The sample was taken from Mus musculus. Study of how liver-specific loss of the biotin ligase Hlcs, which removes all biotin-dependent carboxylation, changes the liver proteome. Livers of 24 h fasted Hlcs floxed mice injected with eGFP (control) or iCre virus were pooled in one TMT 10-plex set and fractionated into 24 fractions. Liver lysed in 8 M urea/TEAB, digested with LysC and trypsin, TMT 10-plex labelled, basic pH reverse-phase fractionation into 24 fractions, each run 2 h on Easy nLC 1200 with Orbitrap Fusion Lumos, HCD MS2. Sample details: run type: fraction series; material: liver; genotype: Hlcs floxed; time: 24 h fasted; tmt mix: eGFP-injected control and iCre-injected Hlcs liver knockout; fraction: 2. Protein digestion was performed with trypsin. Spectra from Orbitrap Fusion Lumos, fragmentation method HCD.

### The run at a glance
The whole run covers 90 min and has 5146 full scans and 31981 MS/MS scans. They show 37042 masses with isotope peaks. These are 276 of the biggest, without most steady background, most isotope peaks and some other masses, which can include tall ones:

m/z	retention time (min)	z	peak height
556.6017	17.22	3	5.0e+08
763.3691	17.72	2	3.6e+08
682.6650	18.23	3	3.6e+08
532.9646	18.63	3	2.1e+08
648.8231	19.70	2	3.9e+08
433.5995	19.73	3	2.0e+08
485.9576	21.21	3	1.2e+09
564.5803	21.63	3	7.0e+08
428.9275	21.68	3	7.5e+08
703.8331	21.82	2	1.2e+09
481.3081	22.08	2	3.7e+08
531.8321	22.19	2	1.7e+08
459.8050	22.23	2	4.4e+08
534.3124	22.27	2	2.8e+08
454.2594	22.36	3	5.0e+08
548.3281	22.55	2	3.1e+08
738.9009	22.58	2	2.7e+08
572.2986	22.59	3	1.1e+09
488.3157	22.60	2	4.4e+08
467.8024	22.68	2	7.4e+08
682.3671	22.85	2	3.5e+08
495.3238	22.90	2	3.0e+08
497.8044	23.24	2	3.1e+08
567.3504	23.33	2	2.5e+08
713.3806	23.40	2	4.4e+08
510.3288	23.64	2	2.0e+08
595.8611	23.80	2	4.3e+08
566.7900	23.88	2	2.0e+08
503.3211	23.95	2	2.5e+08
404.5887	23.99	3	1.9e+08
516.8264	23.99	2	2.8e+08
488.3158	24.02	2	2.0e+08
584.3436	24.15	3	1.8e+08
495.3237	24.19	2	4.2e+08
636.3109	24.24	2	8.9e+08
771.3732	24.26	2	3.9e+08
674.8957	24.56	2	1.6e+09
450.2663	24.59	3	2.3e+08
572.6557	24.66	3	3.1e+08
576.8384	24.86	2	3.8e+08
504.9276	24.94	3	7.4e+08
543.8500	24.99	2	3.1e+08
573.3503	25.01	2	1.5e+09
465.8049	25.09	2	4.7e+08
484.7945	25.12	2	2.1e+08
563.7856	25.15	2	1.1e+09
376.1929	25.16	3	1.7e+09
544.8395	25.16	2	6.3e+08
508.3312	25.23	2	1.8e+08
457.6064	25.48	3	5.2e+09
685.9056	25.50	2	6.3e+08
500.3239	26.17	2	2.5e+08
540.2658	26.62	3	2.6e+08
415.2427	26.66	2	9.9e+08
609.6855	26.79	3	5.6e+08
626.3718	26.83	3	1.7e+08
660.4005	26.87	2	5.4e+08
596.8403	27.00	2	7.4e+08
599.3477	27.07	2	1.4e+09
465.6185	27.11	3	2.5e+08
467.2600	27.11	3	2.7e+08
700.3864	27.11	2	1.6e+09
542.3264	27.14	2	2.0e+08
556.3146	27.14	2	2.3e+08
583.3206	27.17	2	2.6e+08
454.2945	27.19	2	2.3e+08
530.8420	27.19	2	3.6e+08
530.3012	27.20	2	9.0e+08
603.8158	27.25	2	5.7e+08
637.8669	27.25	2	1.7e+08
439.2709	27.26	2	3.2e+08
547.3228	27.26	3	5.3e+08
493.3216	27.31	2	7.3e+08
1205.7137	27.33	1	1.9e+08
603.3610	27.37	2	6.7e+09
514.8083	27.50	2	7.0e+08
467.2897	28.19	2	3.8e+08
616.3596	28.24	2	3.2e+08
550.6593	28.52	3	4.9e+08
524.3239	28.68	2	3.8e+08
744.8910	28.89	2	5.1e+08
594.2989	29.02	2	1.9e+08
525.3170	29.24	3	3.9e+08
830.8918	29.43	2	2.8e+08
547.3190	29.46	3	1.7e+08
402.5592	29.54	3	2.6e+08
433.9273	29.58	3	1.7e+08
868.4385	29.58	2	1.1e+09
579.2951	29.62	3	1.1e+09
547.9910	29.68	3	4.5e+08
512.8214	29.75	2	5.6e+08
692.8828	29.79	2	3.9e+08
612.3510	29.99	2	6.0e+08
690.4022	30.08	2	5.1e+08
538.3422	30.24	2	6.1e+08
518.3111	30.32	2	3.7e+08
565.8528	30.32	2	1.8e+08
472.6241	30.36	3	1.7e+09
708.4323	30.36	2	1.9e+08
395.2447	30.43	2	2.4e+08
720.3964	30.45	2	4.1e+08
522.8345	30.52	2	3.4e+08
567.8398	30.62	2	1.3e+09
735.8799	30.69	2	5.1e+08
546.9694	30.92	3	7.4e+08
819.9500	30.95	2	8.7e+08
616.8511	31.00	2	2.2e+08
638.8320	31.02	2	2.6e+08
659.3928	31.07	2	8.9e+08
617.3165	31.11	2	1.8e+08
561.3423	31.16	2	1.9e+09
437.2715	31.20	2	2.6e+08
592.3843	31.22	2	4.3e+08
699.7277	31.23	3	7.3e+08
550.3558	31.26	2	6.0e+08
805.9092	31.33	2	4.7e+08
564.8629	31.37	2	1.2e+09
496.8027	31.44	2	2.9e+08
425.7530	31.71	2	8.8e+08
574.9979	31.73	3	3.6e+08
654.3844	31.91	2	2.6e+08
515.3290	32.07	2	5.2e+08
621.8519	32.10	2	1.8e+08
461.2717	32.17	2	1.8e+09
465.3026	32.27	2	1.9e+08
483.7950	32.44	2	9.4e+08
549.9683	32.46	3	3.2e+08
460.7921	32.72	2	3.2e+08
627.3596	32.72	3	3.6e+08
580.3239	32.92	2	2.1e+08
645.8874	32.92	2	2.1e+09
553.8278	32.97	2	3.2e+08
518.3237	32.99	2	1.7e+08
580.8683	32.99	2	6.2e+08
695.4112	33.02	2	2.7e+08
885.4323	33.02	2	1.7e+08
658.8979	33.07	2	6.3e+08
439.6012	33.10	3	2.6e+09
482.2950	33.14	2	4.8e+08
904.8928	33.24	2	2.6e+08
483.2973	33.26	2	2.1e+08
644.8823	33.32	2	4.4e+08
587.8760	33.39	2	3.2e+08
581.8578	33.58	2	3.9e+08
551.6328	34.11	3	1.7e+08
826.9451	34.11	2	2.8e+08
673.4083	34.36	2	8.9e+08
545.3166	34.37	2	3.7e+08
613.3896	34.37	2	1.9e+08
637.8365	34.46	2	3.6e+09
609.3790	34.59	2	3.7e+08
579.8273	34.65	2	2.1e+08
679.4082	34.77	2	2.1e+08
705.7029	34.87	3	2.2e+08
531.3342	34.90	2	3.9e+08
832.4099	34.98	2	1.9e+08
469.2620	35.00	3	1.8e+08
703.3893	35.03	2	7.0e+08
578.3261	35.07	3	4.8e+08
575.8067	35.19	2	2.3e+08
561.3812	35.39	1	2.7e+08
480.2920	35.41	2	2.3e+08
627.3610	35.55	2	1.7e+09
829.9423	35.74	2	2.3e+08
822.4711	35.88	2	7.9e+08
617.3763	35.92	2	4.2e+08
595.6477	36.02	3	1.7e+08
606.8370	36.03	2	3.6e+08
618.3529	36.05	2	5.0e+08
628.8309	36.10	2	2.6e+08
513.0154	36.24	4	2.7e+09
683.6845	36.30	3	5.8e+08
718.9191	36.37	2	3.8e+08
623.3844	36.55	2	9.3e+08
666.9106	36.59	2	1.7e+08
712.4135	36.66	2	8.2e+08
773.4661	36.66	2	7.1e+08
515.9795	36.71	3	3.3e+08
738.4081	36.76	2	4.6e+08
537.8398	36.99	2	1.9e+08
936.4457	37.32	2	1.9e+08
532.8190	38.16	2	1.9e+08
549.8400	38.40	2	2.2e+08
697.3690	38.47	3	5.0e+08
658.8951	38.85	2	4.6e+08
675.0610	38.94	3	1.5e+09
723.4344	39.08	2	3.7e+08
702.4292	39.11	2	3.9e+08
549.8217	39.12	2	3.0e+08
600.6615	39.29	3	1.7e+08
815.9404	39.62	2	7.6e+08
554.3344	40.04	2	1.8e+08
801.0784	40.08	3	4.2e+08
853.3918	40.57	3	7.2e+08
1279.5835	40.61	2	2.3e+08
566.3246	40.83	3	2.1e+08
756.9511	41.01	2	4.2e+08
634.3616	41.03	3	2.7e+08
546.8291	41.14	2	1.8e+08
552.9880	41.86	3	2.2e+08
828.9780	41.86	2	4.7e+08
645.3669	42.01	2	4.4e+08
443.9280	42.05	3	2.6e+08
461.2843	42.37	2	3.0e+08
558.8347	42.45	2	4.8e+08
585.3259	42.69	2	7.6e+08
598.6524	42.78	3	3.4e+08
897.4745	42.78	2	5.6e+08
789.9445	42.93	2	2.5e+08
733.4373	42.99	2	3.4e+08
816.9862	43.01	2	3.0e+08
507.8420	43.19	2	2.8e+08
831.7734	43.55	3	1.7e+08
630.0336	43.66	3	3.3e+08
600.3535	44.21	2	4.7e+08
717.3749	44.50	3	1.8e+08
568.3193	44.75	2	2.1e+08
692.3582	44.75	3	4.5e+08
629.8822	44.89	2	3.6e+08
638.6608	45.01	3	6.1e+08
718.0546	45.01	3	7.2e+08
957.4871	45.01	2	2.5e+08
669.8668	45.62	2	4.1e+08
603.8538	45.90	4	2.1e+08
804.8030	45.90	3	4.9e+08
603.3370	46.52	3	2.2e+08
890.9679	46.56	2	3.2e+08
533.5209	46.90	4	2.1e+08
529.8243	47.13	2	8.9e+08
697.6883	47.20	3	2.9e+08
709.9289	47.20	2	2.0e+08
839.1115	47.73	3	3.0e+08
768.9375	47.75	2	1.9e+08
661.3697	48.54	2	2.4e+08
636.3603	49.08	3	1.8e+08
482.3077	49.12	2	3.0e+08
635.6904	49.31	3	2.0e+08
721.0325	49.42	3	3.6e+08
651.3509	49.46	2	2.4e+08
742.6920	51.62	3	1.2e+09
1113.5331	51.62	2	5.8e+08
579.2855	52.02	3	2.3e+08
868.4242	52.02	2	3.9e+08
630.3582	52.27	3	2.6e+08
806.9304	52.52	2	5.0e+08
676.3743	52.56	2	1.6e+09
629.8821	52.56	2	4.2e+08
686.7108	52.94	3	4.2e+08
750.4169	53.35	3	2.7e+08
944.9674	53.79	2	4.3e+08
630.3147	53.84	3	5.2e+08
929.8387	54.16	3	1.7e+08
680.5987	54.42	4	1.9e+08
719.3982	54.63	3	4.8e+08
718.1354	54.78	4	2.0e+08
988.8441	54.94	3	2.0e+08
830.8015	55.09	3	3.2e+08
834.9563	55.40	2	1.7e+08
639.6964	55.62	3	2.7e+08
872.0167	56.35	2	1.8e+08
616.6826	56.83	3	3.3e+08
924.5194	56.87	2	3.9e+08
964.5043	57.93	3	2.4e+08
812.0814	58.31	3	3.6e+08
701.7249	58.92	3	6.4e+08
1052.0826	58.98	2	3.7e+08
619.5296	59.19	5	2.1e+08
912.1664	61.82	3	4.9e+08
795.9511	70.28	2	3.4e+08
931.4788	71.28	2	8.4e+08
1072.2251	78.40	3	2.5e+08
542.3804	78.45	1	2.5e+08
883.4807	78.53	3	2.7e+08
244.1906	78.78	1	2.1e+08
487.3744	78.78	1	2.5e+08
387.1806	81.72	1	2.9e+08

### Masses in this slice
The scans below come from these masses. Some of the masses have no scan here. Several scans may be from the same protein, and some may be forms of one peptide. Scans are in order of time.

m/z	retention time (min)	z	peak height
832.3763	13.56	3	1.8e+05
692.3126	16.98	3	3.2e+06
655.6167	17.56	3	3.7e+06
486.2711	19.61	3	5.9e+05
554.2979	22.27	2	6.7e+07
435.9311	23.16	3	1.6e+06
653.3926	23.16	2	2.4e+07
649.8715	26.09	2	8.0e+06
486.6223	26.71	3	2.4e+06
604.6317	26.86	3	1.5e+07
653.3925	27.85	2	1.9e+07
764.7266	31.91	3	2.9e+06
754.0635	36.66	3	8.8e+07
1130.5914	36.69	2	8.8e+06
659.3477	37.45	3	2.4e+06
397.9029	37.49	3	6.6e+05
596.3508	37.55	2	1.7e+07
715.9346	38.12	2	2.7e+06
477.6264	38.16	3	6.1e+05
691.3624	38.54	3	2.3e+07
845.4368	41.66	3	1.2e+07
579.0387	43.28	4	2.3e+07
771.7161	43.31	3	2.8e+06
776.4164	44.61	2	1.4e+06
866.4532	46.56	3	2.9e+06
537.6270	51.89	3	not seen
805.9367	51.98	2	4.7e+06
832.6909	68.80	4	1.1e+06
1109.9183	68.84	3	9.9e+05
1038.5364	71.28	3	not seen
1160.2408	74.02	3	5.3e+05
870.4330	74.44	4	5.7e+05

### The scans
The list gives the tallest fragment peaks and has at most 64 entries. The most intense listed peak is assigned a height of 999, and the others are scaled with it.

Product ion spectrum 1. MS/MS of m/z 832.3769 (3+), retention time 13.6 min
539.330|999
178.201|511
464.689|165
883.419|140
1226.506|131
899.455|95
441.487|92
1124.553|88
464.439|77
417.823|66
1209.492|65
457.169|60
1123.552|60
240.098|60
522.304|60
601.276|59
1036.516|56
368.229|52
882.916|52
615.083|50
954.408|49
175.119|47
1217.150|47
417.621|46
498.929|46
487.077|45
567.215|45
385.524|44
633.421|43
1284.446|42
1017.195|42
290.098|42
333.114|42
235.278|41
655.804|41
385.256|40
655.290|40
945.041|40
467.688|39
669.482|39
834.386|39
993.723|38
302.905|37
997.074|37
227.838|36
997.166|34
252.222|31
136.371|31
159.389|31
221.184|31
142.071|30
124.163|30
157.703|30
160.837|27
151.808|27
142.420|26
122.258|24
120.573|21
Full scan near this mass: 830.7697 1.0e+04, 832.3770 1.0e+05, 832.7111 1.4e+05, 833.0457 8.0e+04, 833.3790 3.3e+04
Fragment assignments: none made
Rank 1: unidentified

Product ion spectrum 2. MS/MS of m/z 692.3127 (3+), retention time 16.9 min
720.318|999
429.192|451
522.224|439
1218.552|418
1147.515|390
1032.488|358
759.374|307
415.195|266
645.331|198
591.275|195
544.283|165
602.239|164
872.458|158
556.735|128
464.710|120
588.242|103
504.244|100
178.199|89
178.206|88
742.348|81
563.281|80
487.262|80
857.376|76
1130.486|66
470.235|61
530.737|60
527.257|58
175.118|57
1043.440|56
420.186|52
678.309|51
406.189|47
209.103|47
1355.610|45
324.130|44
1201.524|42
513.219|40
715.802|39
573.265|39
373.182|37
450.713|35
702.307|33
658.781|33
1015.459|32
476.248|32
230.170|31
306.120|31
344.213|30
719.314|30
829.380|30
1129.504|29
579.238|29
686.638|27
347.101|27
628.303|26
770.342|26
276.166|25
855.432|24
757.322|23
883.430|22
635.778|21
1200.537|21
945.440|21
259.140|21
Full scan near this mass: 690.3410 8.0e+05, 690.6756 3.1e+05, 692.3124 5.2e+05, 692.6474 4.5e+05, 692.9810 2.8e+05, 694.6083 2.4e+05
Fragment assignments: {"y1": 175.118, "int(HA)": 209.103, "intact tag": 230.170, "y2-NH3": 259.140, "y2": 276.166, "int(HAD)": 324.130, "b2": 344.213, "int(ADC(+57.02))": 347.101, "y3-NH3": 373.182, "b6-H2O²⁺": 420.186, "b6²⁺": 429.192, "b7²⁺": 464.710, "y4-NH3": 470.235, "a3": 476.248, "y4": 487.262, "b3": 504.244, "b8-H2O²⁺": 513.219, "b8²⁺": 522.224, "y5-NH3": 527.257, "y5": 544.283, "a4": 563.281, "b4-H2O": 573.265, "b4": 591.275, "b9²⁺": 602.239, "y6-NH3": 628.303, "y6": 645.331, "b10²⁺": 658.781, "y12²⁺": 678.309, "prec-NH3³⁺": 686.638, "b5-H2O": 702.307, "b11²⁺": 715.802, "b5": 720.318, "y7-NH3": 742.348, "b12-H2O²⁺": 757.322, "y7": 759.374, "a6": 829.380, "y8-NH3": 855.432, "b6": 857.376, "y8": 872.458, "y9-NH3": 1015.459, "y9": 1032.488, "b8": 1043.440, "y10-H2O": 1129.504, "y10-NH3": 1130.486, "y10": 1147.515, "y11-H2O": 1200.537, "y11-NH3": 1201.524, "y11": 1218.552, "y12": 1355.610}
Rank 1: (+229.16)-GGC(+57.02)SEHADC(+57.02)LNTGPNTR (confidence 99%)
From: Stabilin-1 (Stab1, Q8R4Y4)

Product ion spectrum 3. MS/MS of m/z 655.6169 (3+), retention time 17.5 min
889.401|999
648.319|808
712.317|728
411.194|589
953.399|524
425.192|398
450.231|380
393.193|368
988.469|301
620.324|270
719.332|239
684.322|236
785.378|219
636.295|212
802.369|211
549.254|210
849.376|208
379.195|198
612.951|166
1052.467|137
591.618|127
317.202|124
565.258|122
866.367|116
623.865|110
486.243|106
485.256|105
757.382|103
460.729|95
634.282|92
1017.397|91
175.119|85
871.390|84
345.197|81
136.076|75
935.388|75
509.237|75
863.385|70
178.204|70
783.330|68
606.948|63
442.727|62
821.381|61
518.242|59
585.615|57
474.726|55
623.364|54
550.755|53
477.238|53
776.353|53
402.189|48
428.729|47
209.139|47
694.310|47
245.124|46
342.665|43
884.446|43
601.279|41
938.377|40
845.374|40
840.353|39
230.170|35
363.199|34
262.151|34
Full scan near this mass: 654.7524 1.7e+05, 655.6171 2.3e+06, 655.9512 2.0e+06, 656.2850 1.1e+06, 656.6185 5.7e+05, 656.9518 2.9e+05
Fragment assignments: {"immonium Y": 136.076, "y1": 175.119, "intact tag": 230.170, "y2-NH3": 245.124, "y2": 262.151, "a1": 317.202, "b1": 345.197, "y3": 363.199, "b5²⁺": 425.192, "y4": 450.231, "b6²⁺": 474.726, "b3-CH4SO": 485.256, "b7-H2O²⁺": 509.237, "b7²⁺": 518.242, "b3": 549.254, "y5": 565.258, "prec-CH4SO³⁺": 634.282, "y6": 636.295, "b4-CH4SO": 648.319, "a4": 684.322, "b4-H2O": 694.310, "b4": 712.317, "b5-CH4SO": 785.378, "a5": 821.381, "b5": 849.376, "b6-CH4SO": 884.446, "y9": 1017.397}
Rank 1: (+229.16)-DM(+15.99)GYHVSM(+31.99)MADSTSR (confidence 55%) / (+229.16)-DM(+15.99)GYHVSMM(+31.99)ADSTSR (confidence 35%)
The doubt is over which residue is modified.
From: V-type proton ATPase catalytic subunit A (Atp6v1a, P50516)

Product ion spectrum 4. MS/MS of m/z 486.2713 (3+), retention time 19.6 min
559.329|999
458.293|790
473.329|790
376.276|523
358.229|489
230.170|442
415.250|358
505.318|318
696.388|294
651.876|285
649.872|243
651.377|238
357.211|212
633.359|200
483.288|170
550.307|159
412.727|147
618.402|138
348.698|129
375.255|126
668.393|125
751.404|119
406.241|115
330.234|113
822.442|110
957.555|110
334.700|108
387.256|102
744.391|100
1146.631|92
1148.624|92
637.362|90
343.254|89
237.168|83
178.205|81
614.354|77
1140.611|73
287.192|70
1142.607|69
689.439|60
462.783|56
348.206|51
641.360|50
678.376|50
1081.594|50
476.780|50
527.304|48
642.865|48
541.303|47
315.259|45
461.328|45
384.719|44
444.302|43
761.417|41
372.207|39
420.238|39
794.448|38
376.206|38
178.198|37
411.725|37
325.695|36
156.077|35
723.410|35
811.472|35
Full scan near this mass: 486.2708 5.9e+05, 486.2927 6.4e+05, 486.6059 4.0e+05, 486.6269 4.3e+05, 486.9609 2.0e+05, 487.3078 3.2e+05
Fragment assignments: {"intact tag": 230.170, "y2²⁺": 237.168, "a1": 315.259, "b1": 343.254, "b4²⁺": 348.698, "y1": 376.276, "b5²⁺": 412.727, "b2": 444.302, "y2": 473.329, "b3": 559.329, "y3": 633.359, "a4": 668.393, "b4-H2O": 678.376, "b4": 696.388, "y4-NH3": 744.391, "y4": 761.417}
Rank 1: (+229.16)-ITDHQC(+57.02)PK(+229.16) (confidence 99%)
From: Stabilin-1 (Stab1, Q8R4Y4)
Apparently also in the isolation window: (+229.16)-NRPGNALEK(+229.16), charge 3, m/z 486.29; its peaks: y2 505.318, y3 618.402, y4 689.439, y7 957.555, b8 1081.594

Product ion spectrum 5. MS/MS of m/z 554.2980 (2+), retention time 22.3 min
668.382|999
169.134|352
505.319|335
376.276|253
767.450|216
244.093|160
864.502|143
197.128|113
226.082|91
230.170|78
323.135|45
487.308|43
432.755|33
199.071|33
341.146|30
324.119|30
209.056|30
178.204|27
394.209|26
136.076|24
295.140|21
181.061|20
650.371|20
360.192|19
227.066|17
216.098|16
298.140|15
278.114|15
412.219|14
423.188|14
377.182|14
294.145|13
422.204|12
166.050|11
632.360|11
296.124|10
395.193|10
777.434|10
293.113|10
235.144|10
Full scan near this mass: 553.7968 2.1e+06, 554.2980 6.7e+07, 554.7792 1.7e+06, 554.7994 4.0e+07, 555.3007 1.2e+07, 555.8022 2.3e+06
Fragment assignments: {"immonium Y": 136.076, "int(PV-CO)": 169.134, "int(PV)": 197.128, "a2": 216.098, "b2-H2O": 226.082, "b2-NH3": 227.066, "intact tag": 230.170, "b2": 244.093, "int(YE)": 293.113, "b3-H2O": 323.135, "b3-NH3": 324.119, "b3": 341.146, "int(PVY)": 360.192, "y1": 376.276, "b4-H2O": 422.204, "b4-NH3": 423.188, "y5²⁺": 432.755, "y2-H2O": 487.308, "y2": 505.319, "y3-H2O": 650.371, "y3": 668.382, "y4": 767.450, "y5": 864.502}
Rank 1: ENPVYEK(+229.16) (confidence 99%)
From: Large ribosomal subunit protein uL18 (Rpl5, P47962)

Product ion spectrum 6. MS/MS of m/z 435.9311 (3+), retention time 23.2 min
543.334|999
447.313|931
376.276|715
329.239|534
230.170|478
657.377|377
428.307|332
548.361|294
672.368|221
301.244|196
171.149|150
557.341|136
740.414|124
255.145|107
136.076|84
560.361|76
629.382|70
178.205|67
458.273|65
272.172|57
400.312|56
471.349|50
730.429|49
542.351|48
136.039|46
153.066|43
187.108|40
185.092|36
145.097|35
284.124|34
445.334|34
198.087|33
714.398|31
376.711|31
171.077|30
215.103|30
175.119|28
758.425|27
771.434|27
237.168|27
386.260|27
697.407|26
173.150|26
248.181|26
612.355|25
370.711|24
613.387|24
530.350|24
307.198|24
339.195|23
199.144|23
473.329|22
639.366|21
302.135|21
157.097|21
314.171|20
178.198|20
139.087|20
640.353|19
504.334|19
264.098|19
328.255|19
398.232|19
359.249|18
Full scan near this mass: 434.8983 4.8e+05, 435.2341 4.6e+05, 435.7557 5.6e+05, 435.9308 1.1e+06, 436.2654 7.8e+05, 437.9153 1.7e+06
Fragment assignments: {"int(VD-CO)": 187.108, "int(VD)": 215.103, "intact tag": 230.170, "a1": 301.244, "b1": 329.239, "y1-NH3": 359.249, "y1": 376.276, "a2": 400.312, "b2": 428.307, "y2": 447.313, "y3-H2O": 530.350, "b3": 543.334, "y3": 548.361, "a4": 629.382, "b4-H2O": 639.366, "b4-NH3": 640.353, "b4": 657.377, "a5": 730.429, "b5-H2O": 740.414, "b5": 758.425}
Rank 1: (+229.16)-VVDNTTAK(+229.16) (confidence 99%)
From: Ras-related protein Rab-1B (Rab1b, Q9D1G1)

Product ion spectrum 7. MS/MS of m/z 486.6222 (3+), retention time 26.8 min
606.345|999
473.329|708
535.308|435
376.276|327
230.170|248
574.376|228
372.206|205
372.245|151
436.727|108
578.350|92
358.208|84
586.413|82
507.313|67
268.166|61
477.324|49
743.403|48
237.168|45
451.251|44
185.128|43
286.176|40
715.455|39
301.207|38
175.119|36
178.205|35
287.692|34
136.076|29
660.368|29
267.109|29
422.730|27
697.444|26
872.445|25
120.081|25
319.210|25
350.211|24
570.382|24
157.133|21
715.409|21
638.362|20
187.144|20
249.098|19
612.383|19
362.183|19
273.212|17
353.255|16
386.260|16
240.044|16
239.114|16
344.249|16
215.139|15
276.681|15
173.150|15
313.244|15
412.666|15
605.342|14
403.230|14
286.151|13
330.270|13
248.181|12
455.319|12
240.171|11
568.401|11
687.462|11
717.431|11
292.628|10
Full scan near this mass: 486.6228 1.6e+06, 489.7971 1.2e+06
Fragment assignments: {"immonium Y": 136.076, "intact tag": 230.170, "y2²⁺": 237.168, "int(HE-CO)": 239.114, "int(HE-H2O)": 249.098, "int(HE)": 267.109, "a1": 273.212, "b1": 301.207, "a2": 344.249, "b5²⁺": 372.206, "b2": 372.245, "y1": 376.276, "b6²⁺": 436.727, "y2-H2O": 455.319, "y2": 473.329, "a3": 507.313, "b3": 535.308, "y3-H2O": 568.401, "a4": 578.350, "y3": 586.413, "b4": 606.345, "y4-H2O": 697.444, "a5": 715.409, "y4": 715.455, "b5": 743.403, "b6": 872.445}
Rank 1: (+229.16)-AAYAHELPK(+229.16) (confidence 99%)
From: Large ribosomal subunit protein uL18 (Rpl5, P47962)

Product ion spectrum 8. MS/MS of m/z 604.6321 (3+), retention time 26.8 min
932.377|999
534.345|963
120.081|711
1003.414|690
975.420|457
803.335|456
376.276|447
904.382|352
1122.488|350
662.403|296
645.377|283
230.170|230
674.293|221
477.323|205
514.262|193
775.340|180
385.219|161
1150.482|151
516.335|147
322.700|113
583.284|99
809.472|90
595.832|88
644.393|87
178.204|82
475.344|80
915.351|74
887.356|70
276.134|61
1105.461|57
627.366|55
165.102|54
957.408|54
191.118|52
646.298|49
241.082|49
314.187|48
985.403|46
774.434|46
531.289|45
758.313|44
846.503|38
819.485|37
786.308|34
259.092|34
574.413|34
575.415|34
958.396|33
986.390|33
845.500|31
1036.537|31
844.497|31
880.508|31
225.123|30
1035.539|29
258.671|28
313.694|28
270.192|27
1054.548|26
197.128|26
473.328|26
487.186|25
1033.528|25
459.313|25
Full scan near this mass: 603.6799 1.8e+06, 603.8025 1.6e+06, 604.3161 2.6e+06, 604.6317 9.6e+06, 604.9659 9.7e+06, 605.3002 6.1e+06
Fragment assignments: {"immonium F": 120.081, "intact tag": 230.170, "int(EE-H2O)": 241.082, "y3-H2O²⁺": 258.671, "int(EE)": 259.092, "b2": 270.192, "int(FQ)": 276.134, "y4-H2O²⁺": 322.700, "y1": 376.276, "b3": 385.219, "y2-H2O": 459.313, "y2": 477.323, "b4": 514.262, "y3-H2O": 516.335, "y3": 534.345, "y4-H2O": 644.393, "y4-NH3": 645.377, "a5": 646.298, "y4": 662.403, "b5": 674.293, "a6": 775.340, "b6-NH3": 786.308, "b6": 803.335, "y5": 809.472, "y6": 880.508, "a7": 904.382, "b7-NH3": 915.351, "b7": 932.377, "a8": 975.420, "b8-H2O": 985.403, "b8-NH3": 986.390, "b8": 1003.414, "a9": 1122.488, "b9": 1150.482}
Rank 1: RLDEC(+57.02)EEAFQGTK(+229.16) (confidence 99%)
From: Proteasome activator complex subunit 3 (Psme3, P61290)

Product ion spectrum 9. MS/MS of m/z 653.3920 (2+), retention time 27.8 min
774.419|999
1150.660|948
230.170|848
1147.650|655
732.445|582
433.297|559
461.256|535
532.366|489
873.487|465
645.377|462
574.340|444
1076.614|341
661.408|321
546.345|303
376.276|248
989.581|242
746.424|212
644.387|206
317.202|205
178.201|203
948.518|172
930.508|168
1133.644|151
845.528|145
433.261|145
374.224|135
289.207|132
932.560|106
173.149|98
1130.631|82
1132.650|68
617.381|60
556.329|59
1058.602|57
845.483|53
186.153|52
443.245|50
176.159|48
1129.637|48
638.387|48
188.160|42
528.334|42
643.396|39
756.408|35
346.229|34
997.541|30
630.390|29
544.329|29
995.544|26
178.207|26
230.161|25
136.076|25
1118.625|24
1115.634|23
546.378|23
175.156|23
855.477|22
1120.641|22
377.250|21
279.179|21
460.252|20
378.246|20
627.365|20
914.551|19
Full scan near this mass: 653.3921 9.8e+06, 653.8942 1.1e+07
Fragment assignments: {"intact tag": 230.170, "a1": 289.207, "b1": 317.202, "a2": 346.229, "b2": 374.224, "y1": 376.276, "a3": 433.261, "y2": 433.297, "b3-H2O": 443.245, "b3": 461.256, "y3": 532.366, "a4": 546.345, "b4-H2O": 556.329, "b4": 574.340, "a5": 617.381, "b5-H2O": 627.365, "y4-H2O": 643.396, "prec-H2O²⁺": 644.387, "b5": 645.377, "y4": 661.408, "y5": 732.445, "a6": 746.424, "b6-H2O": 756.408, "b6": 774.419, "y6": 845.528, "b7-H2O": 855.477, "b7": 873.487, "y7-H2O": 914.551, "b8": 930.508, "y7": 932.560, "y8": 989.581}
Rank 1: (+229.16)-SGSIAEVGK(+229.16) (confidence 99%)
From: Glycogen debranching enzyme (Agl, F8VPN4)

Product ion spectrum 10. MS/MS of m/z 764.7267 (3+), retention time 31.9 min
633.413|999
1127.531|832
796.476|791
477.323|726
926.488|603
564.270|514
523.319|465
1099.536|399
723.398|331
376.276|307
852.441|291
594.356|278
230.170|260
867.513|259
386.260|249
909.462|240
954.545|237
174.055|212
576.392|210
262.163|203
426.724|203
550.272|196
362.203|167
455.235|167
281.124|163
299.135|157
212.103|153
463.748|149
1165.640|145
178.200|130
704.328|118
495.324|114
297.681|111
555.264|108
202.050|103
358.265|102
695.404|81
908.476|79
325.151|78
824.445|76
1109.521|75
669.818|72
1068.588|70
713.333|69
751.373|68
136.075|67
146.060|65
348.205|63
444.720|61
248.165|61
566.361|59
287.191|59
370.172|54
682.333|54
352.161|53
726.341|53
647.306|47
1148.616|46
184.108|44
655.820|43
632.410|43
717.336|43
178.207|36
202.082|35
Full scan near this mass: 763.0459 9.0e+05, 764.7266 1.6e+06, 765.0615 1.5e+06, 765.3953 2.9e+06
Fragment assignments: {"immonium Y": 136.075, "int(PN-CO)": 184.108, "int(NS)": 202.082, "int(PN)": 212.103, "intact tag": 230.170, "b3²⁺": 262.163, "int(PNS-H2O)": 281.124, "b1": 287.191, "b4²⁺": 297.681, "int(PNS)": 299.135, "a2": 358.265, "b5²⁺": 362.203, "int(PNSA)": 370.172, "y1": 376.276, "b2": 386.260, "b6²⁺": 426.724, "b7²⁺": 455.235, "y2": 477.323, "a3": 495.324, "b3": 523.319, "b8-H2O²⁺": 555.264, "b8²⁺": 564.270, "a4": 566.361, "y3": 576.392, "b4": 594.356, "y4": 633.413, "b10²⁺": 669.818, "a5": 695.404, "b11-H2O²⁺": 704.328, "b11²⁺": 713.333, "b5": 723.398, "y5": 796.476, "a6": 824.445, "b6": 852.441, "y6": 867.513, "b7": 909.462, "y7": 954.545, "y8": 1068.588, "a8": 1099.536, "b8-H2O": 1109.521, "b8": 1127.531, "y9-NH3": 1148.616, "y9": 1165.640}
Rank 1: (+229.16)-GVHAEEGW(+31.99)PNSAYGVTK(+229.16) (confidence 90%)
From: Carbonyl reductase [NADPH] 1 (Cbr1, P48758)

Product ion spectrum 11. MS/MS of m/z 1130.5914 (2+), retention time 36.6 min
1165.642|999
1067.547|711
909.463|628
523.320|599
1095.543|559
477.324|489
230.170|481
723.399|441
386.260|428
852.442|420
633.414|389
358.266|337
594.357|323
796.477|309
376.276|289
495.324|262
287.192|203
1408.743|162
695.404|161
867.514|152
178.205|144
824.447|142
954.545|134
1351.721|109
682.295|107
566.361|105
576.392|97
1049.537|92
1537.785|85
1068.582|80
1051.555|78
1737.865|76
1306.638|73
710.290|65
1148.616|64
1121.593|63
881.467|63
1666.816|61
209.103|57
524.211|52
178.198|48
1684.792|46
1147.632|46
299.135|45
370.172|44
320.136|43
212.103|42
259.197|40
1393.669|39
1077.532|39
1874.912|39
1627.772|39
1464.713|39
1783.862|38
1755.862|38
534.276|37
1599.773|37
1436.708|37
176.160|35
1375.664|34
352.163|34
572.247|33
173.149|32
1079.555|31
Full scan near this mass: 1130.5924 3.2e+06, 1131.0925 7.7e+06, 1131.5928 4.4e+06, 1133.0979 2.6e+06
Compared with scan 10, the neutral mass is about 31.99 Da lighter. Recurring here: scan 10's y2, y3, y4, y5, y6, y7, y8 and y9. Moved by the same mass: that scan's b8 to 1095.543.
Fragment assignments: {"int(HA)": 209.103, "int(PN)": 212.103, "intact tag": 230.170, "a1": 259.197, "b1": 287.192, "int(PNS)": 299.135, "a2": 358.266, "int(PNSA)": 370.172, "y1": 376.276, "b2": 386.260, "y2": 477.324, "a3": 495.324, "b3": 523.320, "a4": 566.361, "y3": 576.392, "b4": 594.357, "y4": 633.414, "a5": 695.404, "b5": 723.399, "y5": 796.477, "a6": 824.447, "b6": 852.442, "y6": 867.514, "a7": 881.467, "b7": 909.463, "y7": 954.545, "y8-NH3": 1051.555, "a8": 1067.547, "y8": 1068.582, "b8-H2O": 1077.532, "b8": 1095.543, "prec-H2O²⁺": 1121.593, "y9-H2O": 1147.632, "y9-NH3": 1148.616, "y9": 1165.642, "b10": 1306.638, "y10": 1351.721, "b11-H2O": 1375.664, "b11": 1393.669, "y11": 1408.743, "a12": 1436.708, "b12": 1464.713, "y12": 1537.785, "a13": 1599.773, "b13": 1627.772, "y13": 1666.816, "b14": 1684.792, "y14": 1737.865, "a15": 1755.862, "b15": 1783.862, "y15": 1874.912}
Rank 1: (+229.16)-GVHAEEGWPNSAYGVTK(+229.16) (confidence 99%)
From: Carbonyl reductase [NADPH] 1 (Cbr1, P48758)

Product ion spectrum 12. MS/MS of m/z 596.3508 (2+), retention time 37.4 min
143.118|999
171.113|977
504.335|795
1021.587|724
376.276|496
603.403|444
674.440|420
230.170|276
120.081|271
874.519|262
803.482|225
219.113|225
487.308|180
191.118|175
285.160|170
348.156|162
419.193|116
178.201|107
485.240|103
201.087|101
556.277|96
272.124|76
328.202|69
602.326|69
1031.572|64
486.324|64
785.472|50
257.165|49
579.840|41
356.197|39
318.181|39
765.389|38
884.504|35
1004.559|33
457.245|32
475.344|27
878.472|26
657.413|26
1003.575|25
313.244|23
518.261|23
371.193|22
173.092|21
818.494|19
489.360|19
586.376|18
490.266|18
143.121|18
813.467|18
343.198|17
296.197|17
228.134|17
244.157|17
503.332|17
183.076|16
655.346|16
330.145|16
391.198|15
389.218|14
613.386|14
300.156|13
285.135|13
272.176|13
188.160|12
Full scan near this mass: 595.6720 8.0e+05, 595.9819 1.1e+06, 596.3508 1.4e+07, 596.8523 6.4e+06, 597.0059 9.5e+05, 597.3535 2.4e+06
Fragment assignments: {"intact tag": 230.170, "y1": 376.276, "y2-H2O": 486.324, "y2-NH3": 487.308, "a3": 490.266, "y2": 504.335, "b3": 518.261, "y3-NH3": 586.376, "y3": 603.403, "y4-NH3": 657.413, "y4": 674.440}
Rank 1: (+229.16)-GC(+57.02)AAVQK(+229.16) (confidence 90%)
From: a variant or close relative of Carbonyl reductase [NADPH] 1 (Cbr1, P48758)

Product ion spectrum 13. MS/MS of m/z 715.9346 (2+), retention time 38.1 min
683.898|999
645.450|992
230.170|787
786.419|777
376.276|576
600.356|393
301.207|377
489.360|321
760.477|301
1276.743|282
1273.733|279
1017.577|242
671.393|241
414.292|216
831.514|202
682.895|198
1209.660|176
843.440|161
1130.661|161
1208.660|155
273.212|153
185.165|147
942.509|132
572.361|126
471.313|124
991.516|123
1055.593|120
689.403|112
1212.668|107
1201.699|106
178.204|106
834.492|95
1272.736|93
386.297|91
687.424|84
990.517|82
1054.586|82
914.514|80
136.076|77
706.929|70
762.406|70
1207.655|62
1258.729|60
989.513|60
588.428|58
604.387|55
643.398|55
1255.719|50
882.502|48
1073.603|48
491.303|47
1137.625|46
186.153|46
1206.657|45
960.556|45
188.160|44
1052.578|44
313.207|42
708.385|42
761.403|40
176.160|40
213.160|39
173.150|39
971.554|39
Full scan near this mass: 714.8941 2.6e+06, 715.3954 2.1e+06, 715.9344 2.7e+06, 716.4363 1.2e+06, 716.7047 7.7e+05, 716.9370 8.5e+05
Fragment assignments: {"int(VL-CO)": 185.165, "int(VL)": 213.160, "intact tag": 230.170, "a1": 273.212, "b1": 301.207, "y1": 376.276, "a2": 386.297, "b2": 414.292, "b3": 471.313, "y2": 489.360, "a4": 572.361, "y3": 588.428, "b4": 600.356, "a5": 643.398, "y4": 645.450, "b5": 671.393, "prec-H2O²⁺": 706.929, "y5": 760.477, "b6": 786.419, "y6": 831.514, "b7": 843.440, "a8": 914.514, "b8": 942.509, "y7": 960.556, "y8": 1017.577, "b9": 1055.593, "y9": 1130.661}
Rank 1: (+229.16)-ALGEAN(+0.98)GVLK(+229.16) (confidence 99%)
From: Transmembrane protein 214 (Tmem214, Q8BM55)

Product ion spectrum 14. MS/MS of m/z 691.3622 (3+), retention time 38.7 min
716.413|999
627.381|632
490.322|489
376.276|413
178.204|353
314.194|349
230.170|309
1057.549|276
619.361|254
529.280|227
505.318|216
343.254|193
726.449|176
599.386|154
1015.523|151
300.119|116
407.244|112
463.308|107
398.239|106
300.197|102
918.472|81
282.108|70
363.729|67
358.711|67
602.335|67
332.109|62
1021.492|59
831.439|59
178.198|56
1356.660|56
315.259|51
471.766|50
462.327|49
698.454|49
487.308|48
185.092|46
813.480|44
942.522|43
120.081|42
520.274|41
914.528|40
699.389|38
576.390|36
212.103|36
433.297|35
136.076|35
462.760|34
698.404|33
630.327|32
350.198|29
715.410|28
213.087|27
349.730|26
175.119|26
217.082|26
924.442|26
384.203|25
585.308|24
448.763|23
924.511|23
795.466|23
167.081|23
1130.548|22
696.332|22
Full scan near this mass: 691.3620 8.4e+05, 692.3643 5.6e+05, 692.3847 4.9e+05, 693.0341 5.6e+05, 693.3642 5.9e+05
Fragment assignments: {"immonium F": 120.081, "int(PS-H2O)": 167.081, "int(PS)": 185.092, "int(PN)": 212.103, "int(DP)": 213.087, "int(SE)": 217.082, "intact tag": 230.170, "int(DPS-H2O)": 282.108, "int(DPS)": 300.119, "b3²⁺": 314.194, "a1": 315.259, "int(SED)": 332.109, "b1": 343.254, "y4-NH3²⁺": 350.198, "y4²⁺": 358.711, "b4²⁺": 363.729, "y1": 376.276, "int(FHV)": 384.203, "b5-H2O²⁺": 398.239, "b5²⁺": 407.244, "a2": 462.327, "b6-H2O²⁺": 462.760, "b6²⁺": 471.766, "y2-H2O": 487.308, "b2": 490.322, "y2": 505.318, "b7-H2O²⁺": 520.274, "b7²⁺": 529.280, "a3": 599.386, "y3-NH3": 602.335, "y3": 619.361, "b3": 627.381, "y4-H2O": 698.404, "a4": 698.454, "y4-NH3": 699.389, "y4": 716.413, "b4": 726.449, "b5-H2O": 795.466, "b5": 813.480, "y5": 831.439, "a6": 914.528, "y6": 918.472, "b6-H2O": 924.511, "b6": 942.522, "y7": 1015.523, "b7": 1057.549, "y8": 1130.548, "b10": 1356.660}
Rank 1: (+229.16)-LFHVSEDPSDPNEK(+229.16) (confidence 99%)
From: Glycogen debranching enzyme (Agl, F8VPN4)

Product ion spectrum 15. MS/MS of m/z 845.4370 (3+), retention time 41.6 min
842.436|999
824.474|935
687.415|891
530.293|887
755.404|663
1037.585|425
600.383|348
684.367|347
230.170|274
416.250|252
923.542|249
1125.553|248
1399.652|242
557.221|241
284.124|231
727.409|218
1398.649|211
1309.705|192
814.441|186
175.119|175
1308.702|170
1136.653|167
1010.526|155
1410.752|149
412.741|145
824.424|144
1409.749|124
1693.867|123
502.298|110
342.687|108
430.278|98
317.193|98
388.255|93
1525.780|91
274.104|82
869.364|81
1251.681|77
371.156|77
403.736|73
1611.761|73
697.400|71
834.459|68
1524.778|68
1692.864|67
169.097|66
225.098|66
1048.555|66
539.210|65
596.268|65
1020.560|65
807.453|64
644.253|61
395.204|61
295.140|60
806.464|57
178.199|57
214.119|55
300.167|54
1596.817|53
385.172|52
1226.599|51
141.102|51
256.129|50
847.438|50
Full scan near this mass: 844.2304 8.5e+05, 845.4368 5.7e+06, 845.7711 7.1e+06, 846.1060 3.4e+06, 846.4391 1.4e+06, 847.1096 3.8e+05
Fragment assignments: {"int(PA-CO)": 141.102, "int(PA)": 169.097, "y1": 175.119, "int(VN)": 214.119, "int(HS)": 225.098, "intact tag": 230.170, "int(ASP)": 256.129, "int(DTG)": 274.104, "int(PAD)": 284.124, "y3-NH3": 300.167, "y3": 317.193, "int(SPAD)": 371.156, "int(PADT)": 385.172, "a1": 388.255, "int(HSGI)": 395.204, "y8-H2O²⁺": 403.736, "y8²⁺": 412.741, "b1": 416.250, "y4": 430.278, "a2": 502.298, "b2": 530.293, "int(PADTGD)": 557.221, "y6": 600.383, "b4": 684.367, "y7": 687.415, "a5": 727.409, "b5": 755.404, "y8-H2O": 806.464, "y8-NH3": 807.453, "a6": 814.441, "b6-H2O": 824.424, "y8": 824.474, "b6": 842.436, "y9": 923.542, "b8": 1010.526, "y10-NH3": 1020.560, "y10": 1037.585, "b9": 1125.553, "y11": 1136.653, "b10": 1226.599, "y12": 1251.681, "y13": 1308.702, "y13 13C": 1309.705, "b12": 1398.649, "b12 13C": 1399.652, "y14": 1409.749, "y14 13C": 1410.752, "y15": 1524.778, "y15 13C": 1525.780, "b14": 1611.761, "y17": 1692.864, "y17 13C": 1693.867}
Rank 1: (+229.16)-WNPGASPADTGDVNVHSGIIAAR (confidence 99%)
From: Glycogen debranching enzyme (Agl, F8VPN4)

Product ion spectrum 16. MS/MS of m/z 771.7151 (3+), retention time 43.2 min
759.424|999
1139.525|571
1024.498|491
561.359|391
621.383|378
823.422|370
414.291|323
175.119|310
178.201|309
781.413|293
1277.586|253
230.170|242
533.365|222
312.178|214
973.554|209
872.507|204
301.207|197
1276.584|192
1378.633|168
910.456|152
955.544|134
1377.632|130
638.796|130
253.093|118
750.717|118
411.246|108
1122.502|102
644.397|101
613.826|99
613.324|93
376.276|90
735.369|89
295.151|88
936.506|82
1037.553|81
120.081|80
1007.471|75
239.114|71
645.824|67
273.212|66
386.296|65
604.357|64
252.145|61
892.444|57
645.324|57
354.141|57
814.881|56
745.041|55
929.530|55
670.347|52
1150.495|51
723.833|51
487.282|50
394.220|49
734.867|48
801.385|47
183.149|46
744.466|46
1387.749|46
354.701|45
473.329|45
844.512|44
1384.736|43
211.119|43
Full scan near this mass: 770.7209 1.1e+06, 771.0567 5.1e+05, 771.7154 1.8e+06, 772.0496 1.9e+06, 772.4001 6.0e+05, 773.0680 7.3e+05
Fragment assignments: {"immonium F": 120.081, "y1": 175.119, "int(TH-CO)": 211.119, "intact tag": 230.170, "int(TH)": 239.114, "int(HD)": 253.093, "a1": 273.212, "y2-NH3": 295.151, "b1": 301.207, "y2": 312.178, "int(THD)": 354.141, "a2": 386.296, "y3-NH3": 394.220, "y3": 411.246, "b2": 414.291, "a3": 533.365, "b3": 561.359, "y5-NH3": 604.357, "y5": 621.383, "y10²⁺": 638.796, "b4-CH4SO": 644.397, "b9²⁺": 645.324, "b9²⁺ 13C": 645.824, "b5-CH4SO": 759.424, "y6": 781.413, "b5": 823.422, "b6-CH4SO": 872.507, "y7-H2O": 892.444, "y7": 910.456, "b6": 936.506, "b7-CH4SO": 973.554, "y8-NH3": 1007.471, "y8": 1024.498, "b7": 1037.553, "y9-NH3": 1122.502, "y9": 1139.525, "y10": 1276.584, "y10 13C": 1277.586, "y11": 1377.632, "y11 13C": 1378.633}
Rank 1: (+229.16)-ALFM(+15.99)DITHDNEC(+57.02)PIVHR (confidence 99%)
From: Glycogen debranching enzyme (Agl, F8VPN4)

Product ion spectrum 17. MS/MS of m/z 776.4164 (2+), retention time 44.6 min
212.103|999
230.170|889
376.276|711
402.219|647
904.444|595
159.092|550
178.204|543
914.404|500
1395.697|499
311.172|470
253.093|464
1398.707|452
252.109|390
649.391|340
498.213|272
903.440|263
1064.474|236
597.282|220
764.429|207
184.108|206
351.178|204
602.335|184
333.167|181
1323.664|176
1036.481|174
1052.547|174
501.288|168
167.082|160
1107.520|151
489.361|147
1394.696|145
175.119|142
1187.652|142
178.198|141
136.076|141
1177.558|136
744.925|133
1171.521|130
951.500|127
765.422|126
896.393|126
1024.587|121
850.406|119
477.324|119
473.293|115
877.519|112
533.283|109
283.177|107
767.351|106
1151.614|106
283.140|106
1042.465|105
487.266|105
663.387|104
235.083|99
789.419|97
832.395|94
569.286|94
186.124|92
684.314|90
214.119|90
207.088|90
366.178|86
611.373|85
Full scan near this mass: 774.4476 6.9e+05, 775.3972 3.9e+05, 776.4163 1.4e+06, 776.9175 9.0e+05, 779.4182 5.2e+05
Fragment assignments: {"immonium W": 159.092, "intact tag": 230.170, "y1": 376.276, "b2": 402.219, "a3": 473.293, "y2": 489.361, "b3": 501.288, "b4": 602.335, "y3": 649.391, "b6": 903.440}
Rank 1: (+229.16)-GDVTWDC(+57.02)IK(+229.16) (confidence 99%)
From: Transmembrane protein 214 (Tmem214, Q8BM55)

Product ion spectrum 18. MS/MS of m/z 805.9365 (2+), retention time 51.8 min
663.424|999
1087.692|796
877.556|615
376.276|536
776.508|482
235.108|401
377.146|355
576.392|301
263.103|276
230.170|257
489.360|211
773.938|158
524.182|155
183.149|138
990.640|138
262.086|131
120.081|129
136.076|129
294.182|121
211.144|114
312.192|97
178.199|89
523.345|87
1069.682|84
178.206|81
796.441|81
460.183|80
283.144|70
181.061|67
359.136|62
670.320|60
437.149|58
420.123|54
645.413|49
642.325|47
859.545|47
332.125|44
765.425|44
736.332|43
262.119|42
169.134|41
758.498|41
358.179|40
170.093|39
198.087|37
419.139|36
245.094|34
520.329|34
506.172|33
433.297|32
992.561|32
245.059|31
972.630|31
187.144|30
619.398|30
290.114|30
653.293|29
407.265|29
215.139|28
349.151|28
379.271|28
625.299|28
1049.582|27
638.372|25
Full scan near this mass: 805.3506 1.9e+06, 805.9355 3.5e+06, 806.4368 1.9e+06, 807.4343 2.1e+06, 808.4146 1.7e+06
Fragment assignments: {"immonium F": 120.081, "int(PL-CO)": 183.149, "int(LT-CO)": 187.144, "int(PL)": 211.144, "int(LT)": 215.139, "intact tag": 230.170, "a2": 235.108, "b2-H2O": 245.094, "int(NM(+15.99))": 262.086, "int(FN)": 262.119, "b2": 263.103, "int(PLT-H2O)": 294.182, "int(PLT)": 312.192, "a3": 349.151, "int(M(+15.99)PL)": 358.179, "b3-H2O": 359.136, "y1": 376.276, "b3": 377.146, "b4-CH4SO": 460.183, "y2": 489.360, "b4-H2O": 506.172, "b4": 524.182, "y3": 576.392, "y4-H2O": 645.413, "y4": 663.424, "b6-CH4SO": 670.320, "y5-H2O": 758.498, "prec-CH4SO²⁺": 773.938, "y5": 776.508, "y6-H2O": 859.545, "y6": 877.556, "y7-H2O": 972.630, "y7": 990.640, "y8-H2O": 1069.682, "y8": 1087.692}
Rank 1: DFNM(+15.99)PLTISSLK(+229.16) (confidence 99%)
From: PDZ and LIM domain protein 5 (Pdlim5, Q8CI51)

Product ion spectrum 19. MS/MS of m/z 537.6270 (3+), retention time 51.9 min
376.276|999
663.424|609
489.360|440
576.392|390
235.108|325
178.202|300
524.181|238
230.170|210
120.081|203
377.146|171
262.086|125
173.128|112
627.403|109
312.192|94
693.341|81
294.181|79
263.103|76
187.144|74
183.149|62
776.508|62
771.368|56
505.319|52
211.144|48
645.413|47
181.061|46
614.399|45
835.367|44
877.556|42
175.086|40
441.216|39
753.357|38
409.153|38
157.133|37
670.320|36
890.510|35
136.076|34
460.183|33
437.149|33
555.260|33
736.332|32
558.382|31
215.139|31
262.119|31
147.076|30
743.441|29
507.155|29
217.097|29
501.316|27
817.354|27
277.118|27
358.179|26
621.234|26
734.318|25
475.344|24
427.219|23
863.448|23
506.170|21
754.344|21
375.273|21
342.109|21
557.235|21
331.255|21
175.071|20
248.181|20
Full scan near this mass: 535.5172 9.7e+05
The same neutral mass as scan 18, at another charge and at about the same time. The peaks in common include that scan's b3, b4, y1, y2, y3, y4, y5 and y6.
Fragment assignments: {"immonium F": 120.081, "int(SS-CO)": 147.076, "int(SS)": 175.071, "int(PL-CO)": 183.149, "int(LT-CO)": 187.144, "int(PL)": 211.144, "int(LT)": 215.139, "intact tag": 230.170, "a2": 235.108, "int(NM(+15.99))": 262.086, "int(FN)": 262.119, "b2": 263.103, "int(PLT-H2O)": 294.181, "int(PLT)": 312.192, "int(M(+15.99)PL)": 358.179, "y1": 376.276, "b3": 377.146, "int(FNM(+15.99))": 409.153, "b4-CH4SO": 460.183, "y2": 489.360, "b4-H2O": 506.170, "b4-NH3": 507.155, "b4": 524.181, "b5-CH4SO": 557.235, "y3-H2O": 558.382, "y3": 576.392, "b5": 621.234, "y4-H2O": 645.413, "y4": 663.424, "b6-CH4SO": 670.320, "b6": 734.318, "b7-CH4SO": 771.368, "y5": 776.508, "b7-H2O": 817.354, "b7": 835.367, "y6": 877.556}
Rank 1: DFNM(+15.99)PLTISSLK(+229.16) (confidence 99%)
From: PDZ and LIM domain protein 5 (Pdlim5, Q8CI51)

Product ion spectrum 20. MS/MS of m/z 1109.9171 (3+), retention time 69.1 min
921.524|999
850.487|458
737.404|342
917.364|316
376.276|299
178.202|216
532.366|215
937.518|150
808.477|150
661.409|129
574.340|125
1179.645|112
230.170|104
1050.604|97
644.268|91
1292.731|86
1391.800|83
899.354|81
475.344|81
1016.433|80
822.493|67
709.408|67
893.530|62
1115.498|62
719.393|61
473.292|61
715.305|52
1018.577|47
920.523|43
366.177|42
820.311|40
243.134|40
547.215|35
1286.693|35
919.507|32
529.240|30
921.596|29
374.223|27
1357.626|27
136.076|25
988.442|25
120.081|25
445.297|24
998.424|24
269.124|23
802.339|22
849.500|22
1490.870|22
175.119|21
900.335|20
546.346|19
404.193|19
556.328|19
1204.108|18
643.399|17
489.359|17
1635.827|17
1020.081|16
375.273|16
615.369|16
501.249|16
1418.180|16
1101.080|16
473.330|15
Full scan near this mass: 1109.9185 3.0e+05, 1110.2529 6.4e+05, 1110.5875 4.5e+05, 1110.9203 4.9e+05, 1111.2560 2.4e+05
Fragment assignments: {"immonium F": 120.081, "immonium Y": 136.076, "intact tag": 230.170, "int(LE)": 243.134, "int(PGN)": 269.124, "int(PPGN)": 366.177, "b2": 374.223, "y1": 376.276, "a3": 445.297, "b3": 473.292, "y2": 475.344, "int(PPGNY)": 529.240, "y3": 532.366, "a4": 546.346, "int(PGNYD)": 547.215, "b4-H2O": 556.328, "b4": 574.340, "y4-H2O": 643.399, "int(PPGNYD)": 644.268, "y4": 661.409, "a5": 709.408, "b5-H2O": 719.393, "b5": 737.404, "y5": 808.477, "a6": 822.493, "b6": 850.487, "a7": 893.530, "y6-H2O": 919.507, "b7": 921.524, "y6": 937.518, "b8": 1018.577, "y7": 1050.604, "y8": 1179.645, "y20²⁺": 1204.108, "b11": 1286.693, "y9": 1292.731, "y10": 1391.800, "y11": 1490.870, "b14": 1635.827}
Rank 1: (+229.16)-GSVTYIAPPGNYDASDVVLELEFEGVK(+229.16) (confidence 99%)
From: V-type proton ATPase catalytic subunit A (Atp6v1a, P50516)

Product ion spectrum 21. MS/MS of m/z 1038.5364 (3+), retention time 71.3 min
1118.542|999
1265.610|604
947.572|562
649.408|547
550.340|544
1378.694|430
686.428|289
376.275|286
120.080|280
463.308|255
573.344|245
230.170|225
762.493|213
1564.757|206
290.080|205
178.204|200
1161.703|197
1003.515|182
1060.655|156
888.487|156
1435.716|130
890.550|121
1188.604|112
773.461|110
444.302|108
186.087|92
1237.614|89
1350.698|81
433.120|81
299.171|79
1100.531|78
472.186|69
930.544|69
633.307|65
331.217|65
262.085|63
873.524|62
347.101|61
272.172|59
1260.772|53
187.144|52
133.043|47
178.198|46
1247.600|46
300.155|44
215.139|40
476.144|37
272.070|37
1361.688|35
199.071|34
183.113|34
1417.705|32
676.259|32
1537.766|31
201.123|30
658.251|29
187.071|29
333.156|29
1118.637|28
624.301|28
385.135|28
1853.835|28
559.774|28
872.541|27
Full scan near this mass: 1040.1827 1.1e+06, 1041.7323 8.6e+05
Fragment assignments: {"immonium F": 120.080, "immonium C(cam)": 133.043, "int(LS-H2O)": 183.113, "int(GQ)": 186.087, "int(GE)": 187.071, "int(TL-CO)": 187.144, "int(LS)": 201.123, "int(TL)": 215.139, "intact tag": 230.170, "int(EC(+57.02)-CO)": 262.085, "int(EC(+57.02)-H2O)": 272.070, "int(EC(+57.02))": 290.080, "int(LGQ)": 299.171, "int(LGE)": 300.155, "b1": 331.217, "int(GEC(+57.02))": 347.101, "y1": 376.275, "int(SDDD)": 433.120, "b2": 444.302, "y2": 463.308, "int(GEC(+57.02)E)": 476.144, "y3": 550.340, "b3": 573.344, "y4": 649.408, "b4": 686.428, "y5": 762.493, "b5": 773.461, "y6-H2O": 872.541, "y6-NH3": 873.524, "b6": 888.487, "y6": 890.550, "y7-NH3": 930.544, "y7": 947.572, "b7": 1003.515, "y8": 1060.655, "b8-H2O": 1100.531, "b8": 1118.542, "y9": 1161.703, "a9": 1237.614, "b9-H2O": 1247.600, "y10": 1260.772, "b9": 1265.610, "a10": 1350.698, "b10": 1378.694, "b11-H2O": 1417.705, "b11": 1435.716, "b12": 1564.757, "b14": 1853.835}
Rank 1: (+229.16)-TIELSDDDFLGEC(+57.02)EVTLGQIVSSK(+229.16) (confidence 99%)
From: Copine-3 (Cpne3, Q8BT60)

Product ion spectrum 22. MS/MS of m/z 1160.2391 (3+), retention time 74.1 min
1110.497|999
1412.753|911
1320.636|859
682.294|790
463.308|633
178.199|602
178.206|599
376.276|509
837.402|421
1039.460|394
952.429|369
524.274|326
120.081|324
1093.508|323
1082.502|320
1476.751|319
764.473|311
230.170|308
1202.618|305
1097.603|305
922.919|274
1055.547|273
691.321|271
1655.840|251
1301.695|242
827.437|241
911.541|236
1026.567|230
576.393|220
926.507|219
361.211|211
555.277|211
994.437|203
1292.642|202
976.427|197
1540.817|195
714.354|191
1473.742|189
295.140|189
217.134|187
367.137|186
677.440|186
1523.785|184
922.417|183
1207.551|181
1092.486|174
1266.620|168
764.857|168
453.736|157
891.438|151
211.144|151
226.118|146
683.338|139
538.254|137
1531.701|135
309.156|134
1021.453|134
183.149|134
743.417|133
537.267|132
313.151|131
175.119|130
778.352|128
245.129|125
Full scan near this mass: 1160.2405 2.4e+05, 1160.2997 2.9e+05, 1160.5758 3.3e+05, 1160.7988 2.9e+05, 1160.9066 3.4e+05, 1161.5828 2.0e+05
Fragment assignments: {"immonium F": 120.081, "y1": 175.119, "int(PAG)": 226.118, "intact tag": 230.170, "b1": 361.211, "b2": 524.274, "int(PAGTLD)": 555.277, "y6-CH4SO": 714.354, "y6": 778.352, "y7-CH4SO": 827.437, "b5": 837.402, "y7": 891.438, "y8-CH4SO": 926.507, "b6": 952.429, "b7-H2O": 1021.453, "b7": 1039.460, "y9-CH4SO": 1055.547, "a8": 1082.502, "b8-H2O": 1092.486, "b8": 1110.497, "y10-CH4SO": 1202.618, "b9": 1207.551, "y10": 1266.620, "a10": 1292.642, "b10": 1320.636, "y12-CH4SO": 1412.753, "y12": 1476.751, "y13-CH4SO": 1540.817, "y14-CH4SO": 1655.840}
Rank 1: (+229.16)-MYPTDDSAPLPAGTLDQPLFEVIQEAM(+15.99)QR (confidence 90%)
From: Glycogen debranching enzyme (Agl, F8VPN4)

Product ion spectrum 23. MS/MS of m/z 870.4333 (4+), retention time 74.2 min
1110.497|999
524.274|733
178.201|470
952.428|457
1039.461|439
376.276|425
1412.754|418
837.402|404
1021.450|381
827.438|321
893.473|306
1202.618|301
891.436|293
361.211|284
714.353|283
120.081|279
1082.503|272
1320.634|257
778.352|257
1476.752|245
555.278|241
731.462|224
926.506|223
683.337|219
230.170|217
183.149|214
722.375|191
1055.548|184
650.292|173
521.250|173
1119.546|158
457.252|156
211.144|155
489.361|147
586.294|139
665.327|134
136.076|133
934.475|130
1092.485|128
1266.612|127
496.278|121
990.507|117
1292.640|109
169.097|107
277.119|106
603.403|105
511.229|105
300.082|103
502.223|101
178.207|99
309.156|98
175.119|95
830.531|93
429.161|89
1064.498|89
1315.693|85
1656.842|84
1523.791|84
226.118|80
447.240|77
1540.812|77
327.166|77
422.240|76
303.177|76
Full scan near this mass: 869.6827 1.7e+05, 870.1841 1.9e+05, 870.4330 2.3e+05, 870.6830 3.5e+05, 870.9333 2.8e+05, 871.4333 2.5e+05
The same neutral mass as scan 22, in a different charge state and at about the same time. Shared peaks include scan 22's b7, b8, b10, y1, y6, y7, y10 and y12.
Fragment assignments: {"immonium F": 120.081, "immonium Y": 136.076, "int(AP)": 169.097, "y1": 175.119, "int(PL-CO)": 183.149, "int(PL)": 211.144, "int(QP)": 226.118, "intact tag": 230.170, "int(FE)": 277.119, "y2": 303.177, "int(PAGT)": 327.166, "b1": 361.211, "int(PTDD)": 429.161, "y4-CH4SO": 457.252, "a2": 496.278, "y4": 521.250, "b2": 524.274, "int(PAGTLD)": 555.278, "y5-CH4SO": 586.294, "y5": 650.292, "y6-CH4SO": 714.353, "b4": 722.375, "y6": 778.352, "y7-CH4SO": 827.438, "b5": 837.402, "y7": 891.436, "y8-CH4SO": 926.506, "b6": 952.428, "y8": 990.507, "b7-H2O": 1021.450, "b7": 1039.461, "y9-CH4SO": 1055.548, "a8": 1082.503, "b8-H2O": 1092.485, "b8": 1110.497, "y9": 1119.546, "y10-CH4SO": 1202.618, "y10": 1266.612, "a10": 1292.640, "y11-CH4SO": 1315.693, "b10": 1320.634, "y12-CH4SO": 1412.754, "y12": 1476.752, "y13-CH4SO": 1540.812}
Rank 1: (+229.16)-MYPTDDSAPLPAGTLDQPLFEVIQEAM(+15.99)QR (confidence 99%)
From: Glycogen debranching enzyme (Agl, F8VPN4)

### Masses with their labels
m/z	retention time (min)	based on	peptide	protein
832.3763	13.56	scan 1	unknown	-
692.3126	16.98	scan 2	(+229.16)-GGC(+57.02)SEHADC(+57.02)LNTGPNTR	Stab1
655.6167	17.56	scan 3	(+229.16)-DM(+15.99)GYHVSM(+31.99)MADSTSR (site uncertain)	Atp6v1a
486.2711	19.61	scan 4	(+229.16)-ITDHQC(+57.02)PK(+229.16)	Stab1
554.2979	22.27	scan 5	ENPVYEK(+229.16)	Rpl5
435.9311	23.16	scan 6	(+229.16)-VVDNTTAK(+229.16)	Rab1b
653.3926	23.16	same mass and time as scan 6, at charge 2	(+229.16)-VVDNTTAK(+229.16)	Rab1b
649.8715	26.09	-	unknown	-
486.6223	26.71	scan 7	(+229.16)-AAYAHELPK(+229.16)	Rpl5
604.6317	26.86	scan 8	RLDEC(+57.02)EEAFQGTK(+229.16)	Psme3
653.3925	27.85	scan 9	(+229.16)-SGSIAEVGK(+229.16)	Agl
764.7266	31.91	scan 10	(+229.16)-GVHAEEGW(+31.99)PNSAYGVTK(+229.16)	Cbr1
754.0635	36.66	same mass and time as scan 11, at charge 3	(+229.16)-GVHAEEGWPNSAYGVTK(+229.16)	Cbr1
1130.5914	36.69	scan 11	(+229.16)-GVHAEEGWPNSAYGVTK(+229.16)	Cbr1
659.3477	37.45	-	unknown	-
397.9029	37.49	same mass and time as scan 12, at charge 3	(+229.16)-GC(+57.02)AAVQK(+229.16)	a variant or close relative of Cbr1
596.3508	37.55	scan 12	(+229.16)-GC(+57.02)AAVQK(+229.16)	a variant or close relative of Cbr1
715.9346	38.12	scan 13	(+229.16)-ALGEAN(+0.98)GVLK(+229.16)	Tmem214
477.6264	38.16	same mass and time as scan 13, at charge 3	(+229.16)-ALGEAN(+0.98)GVLK(+229.16)	Tmem214
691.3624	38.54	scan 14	(+229.16)-LFHVSEDPSDPNEK(+229.16)	Agl
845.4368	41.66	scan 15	(+229.16)-WNPGASPADTGDVNVHSGIIAAR	Agl
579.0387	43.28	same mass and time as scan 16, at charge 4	(+229.16)-ALFM(+15.99)DITHDNEC(+57.02)PIVHR	Agl
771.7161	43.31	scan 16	(+229.16)-ALFM(+15.99)DITHDNEC(+57.02)PIVHR	Agl
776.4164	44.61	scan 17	(+229.16)-GDVTWDC(+57.02)IK(+229.16)	Tmem214
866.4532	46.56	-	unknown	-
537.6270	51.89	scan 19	DFNM(+15.99)PLTISSLK(+229.16)	Pdlim5
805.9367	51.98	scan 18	DFNM(+15.99)PLTISSLK(+229.16)	Pdlim5
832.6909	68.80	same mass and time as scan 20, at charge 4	(+229.16)-GSVTYIAPPGNYDASDVVLELEFEGVK(+229.16)	Atp6v1a
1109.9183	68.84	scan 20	(+229.16)-GSVTYIAPPGNYDASDVVLELEFEGVK(+229.16)	Atp6v1a
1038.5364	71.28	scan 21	(+229.16)-TIELSDDDFLGEC(+57.02)EVTLGQIVSSK(+229.16)	Cpne3
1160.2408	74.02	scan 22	(+229.16)-MYPTDDSAPLPAGTLDQPLFEVIQEAM(+15.99)QR	Agl
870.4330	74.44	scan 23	(+229.16)-MYPTDDSAPLPAGTLDQPLFEVIQEAM(+15.99)QR	Agl

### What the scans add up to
- Scans 2 and 4: 2 peptides of Stabilin-1 (Stab1, Q8R4Y4). These scans cover residues 1416-1423 and 2142-2158 of its 2571 residues.
- Scans 3 and 20: 2 peptides of V-type proton ATPase catalytic subunit A (Atp6v1a, P50516). These scans cover residues 174-200 and 339-353 of its 617 residues.
- Scans 5 and 7: 2 peptides of Large ribosomal subunit protein uL18 (Rpl5, P47962). These scans cover residues 77-85 and 249-255 of its 297 residues.
- Scans 9, 14, 15, 16, 22 and 23: 5 peptides of Glycogen debranching enzyme (Agl, F8VPN4). These scans cover residues 619-635, 680-702, 978-986, 1182-1210 and 1338-1351 of its 1532 residues.
- Scans 10, 11 and 12: 2 peptides of Carbonyl reductase [NADPH] 1 (Cbr1, P48758) or of its close relatives.
- Scans 13 and 17: 2 peptides of Transmembrane protein 214 (Tmem214, Q8BM55). These scans cover residues 37-46 and 647-655 of its 687 residues.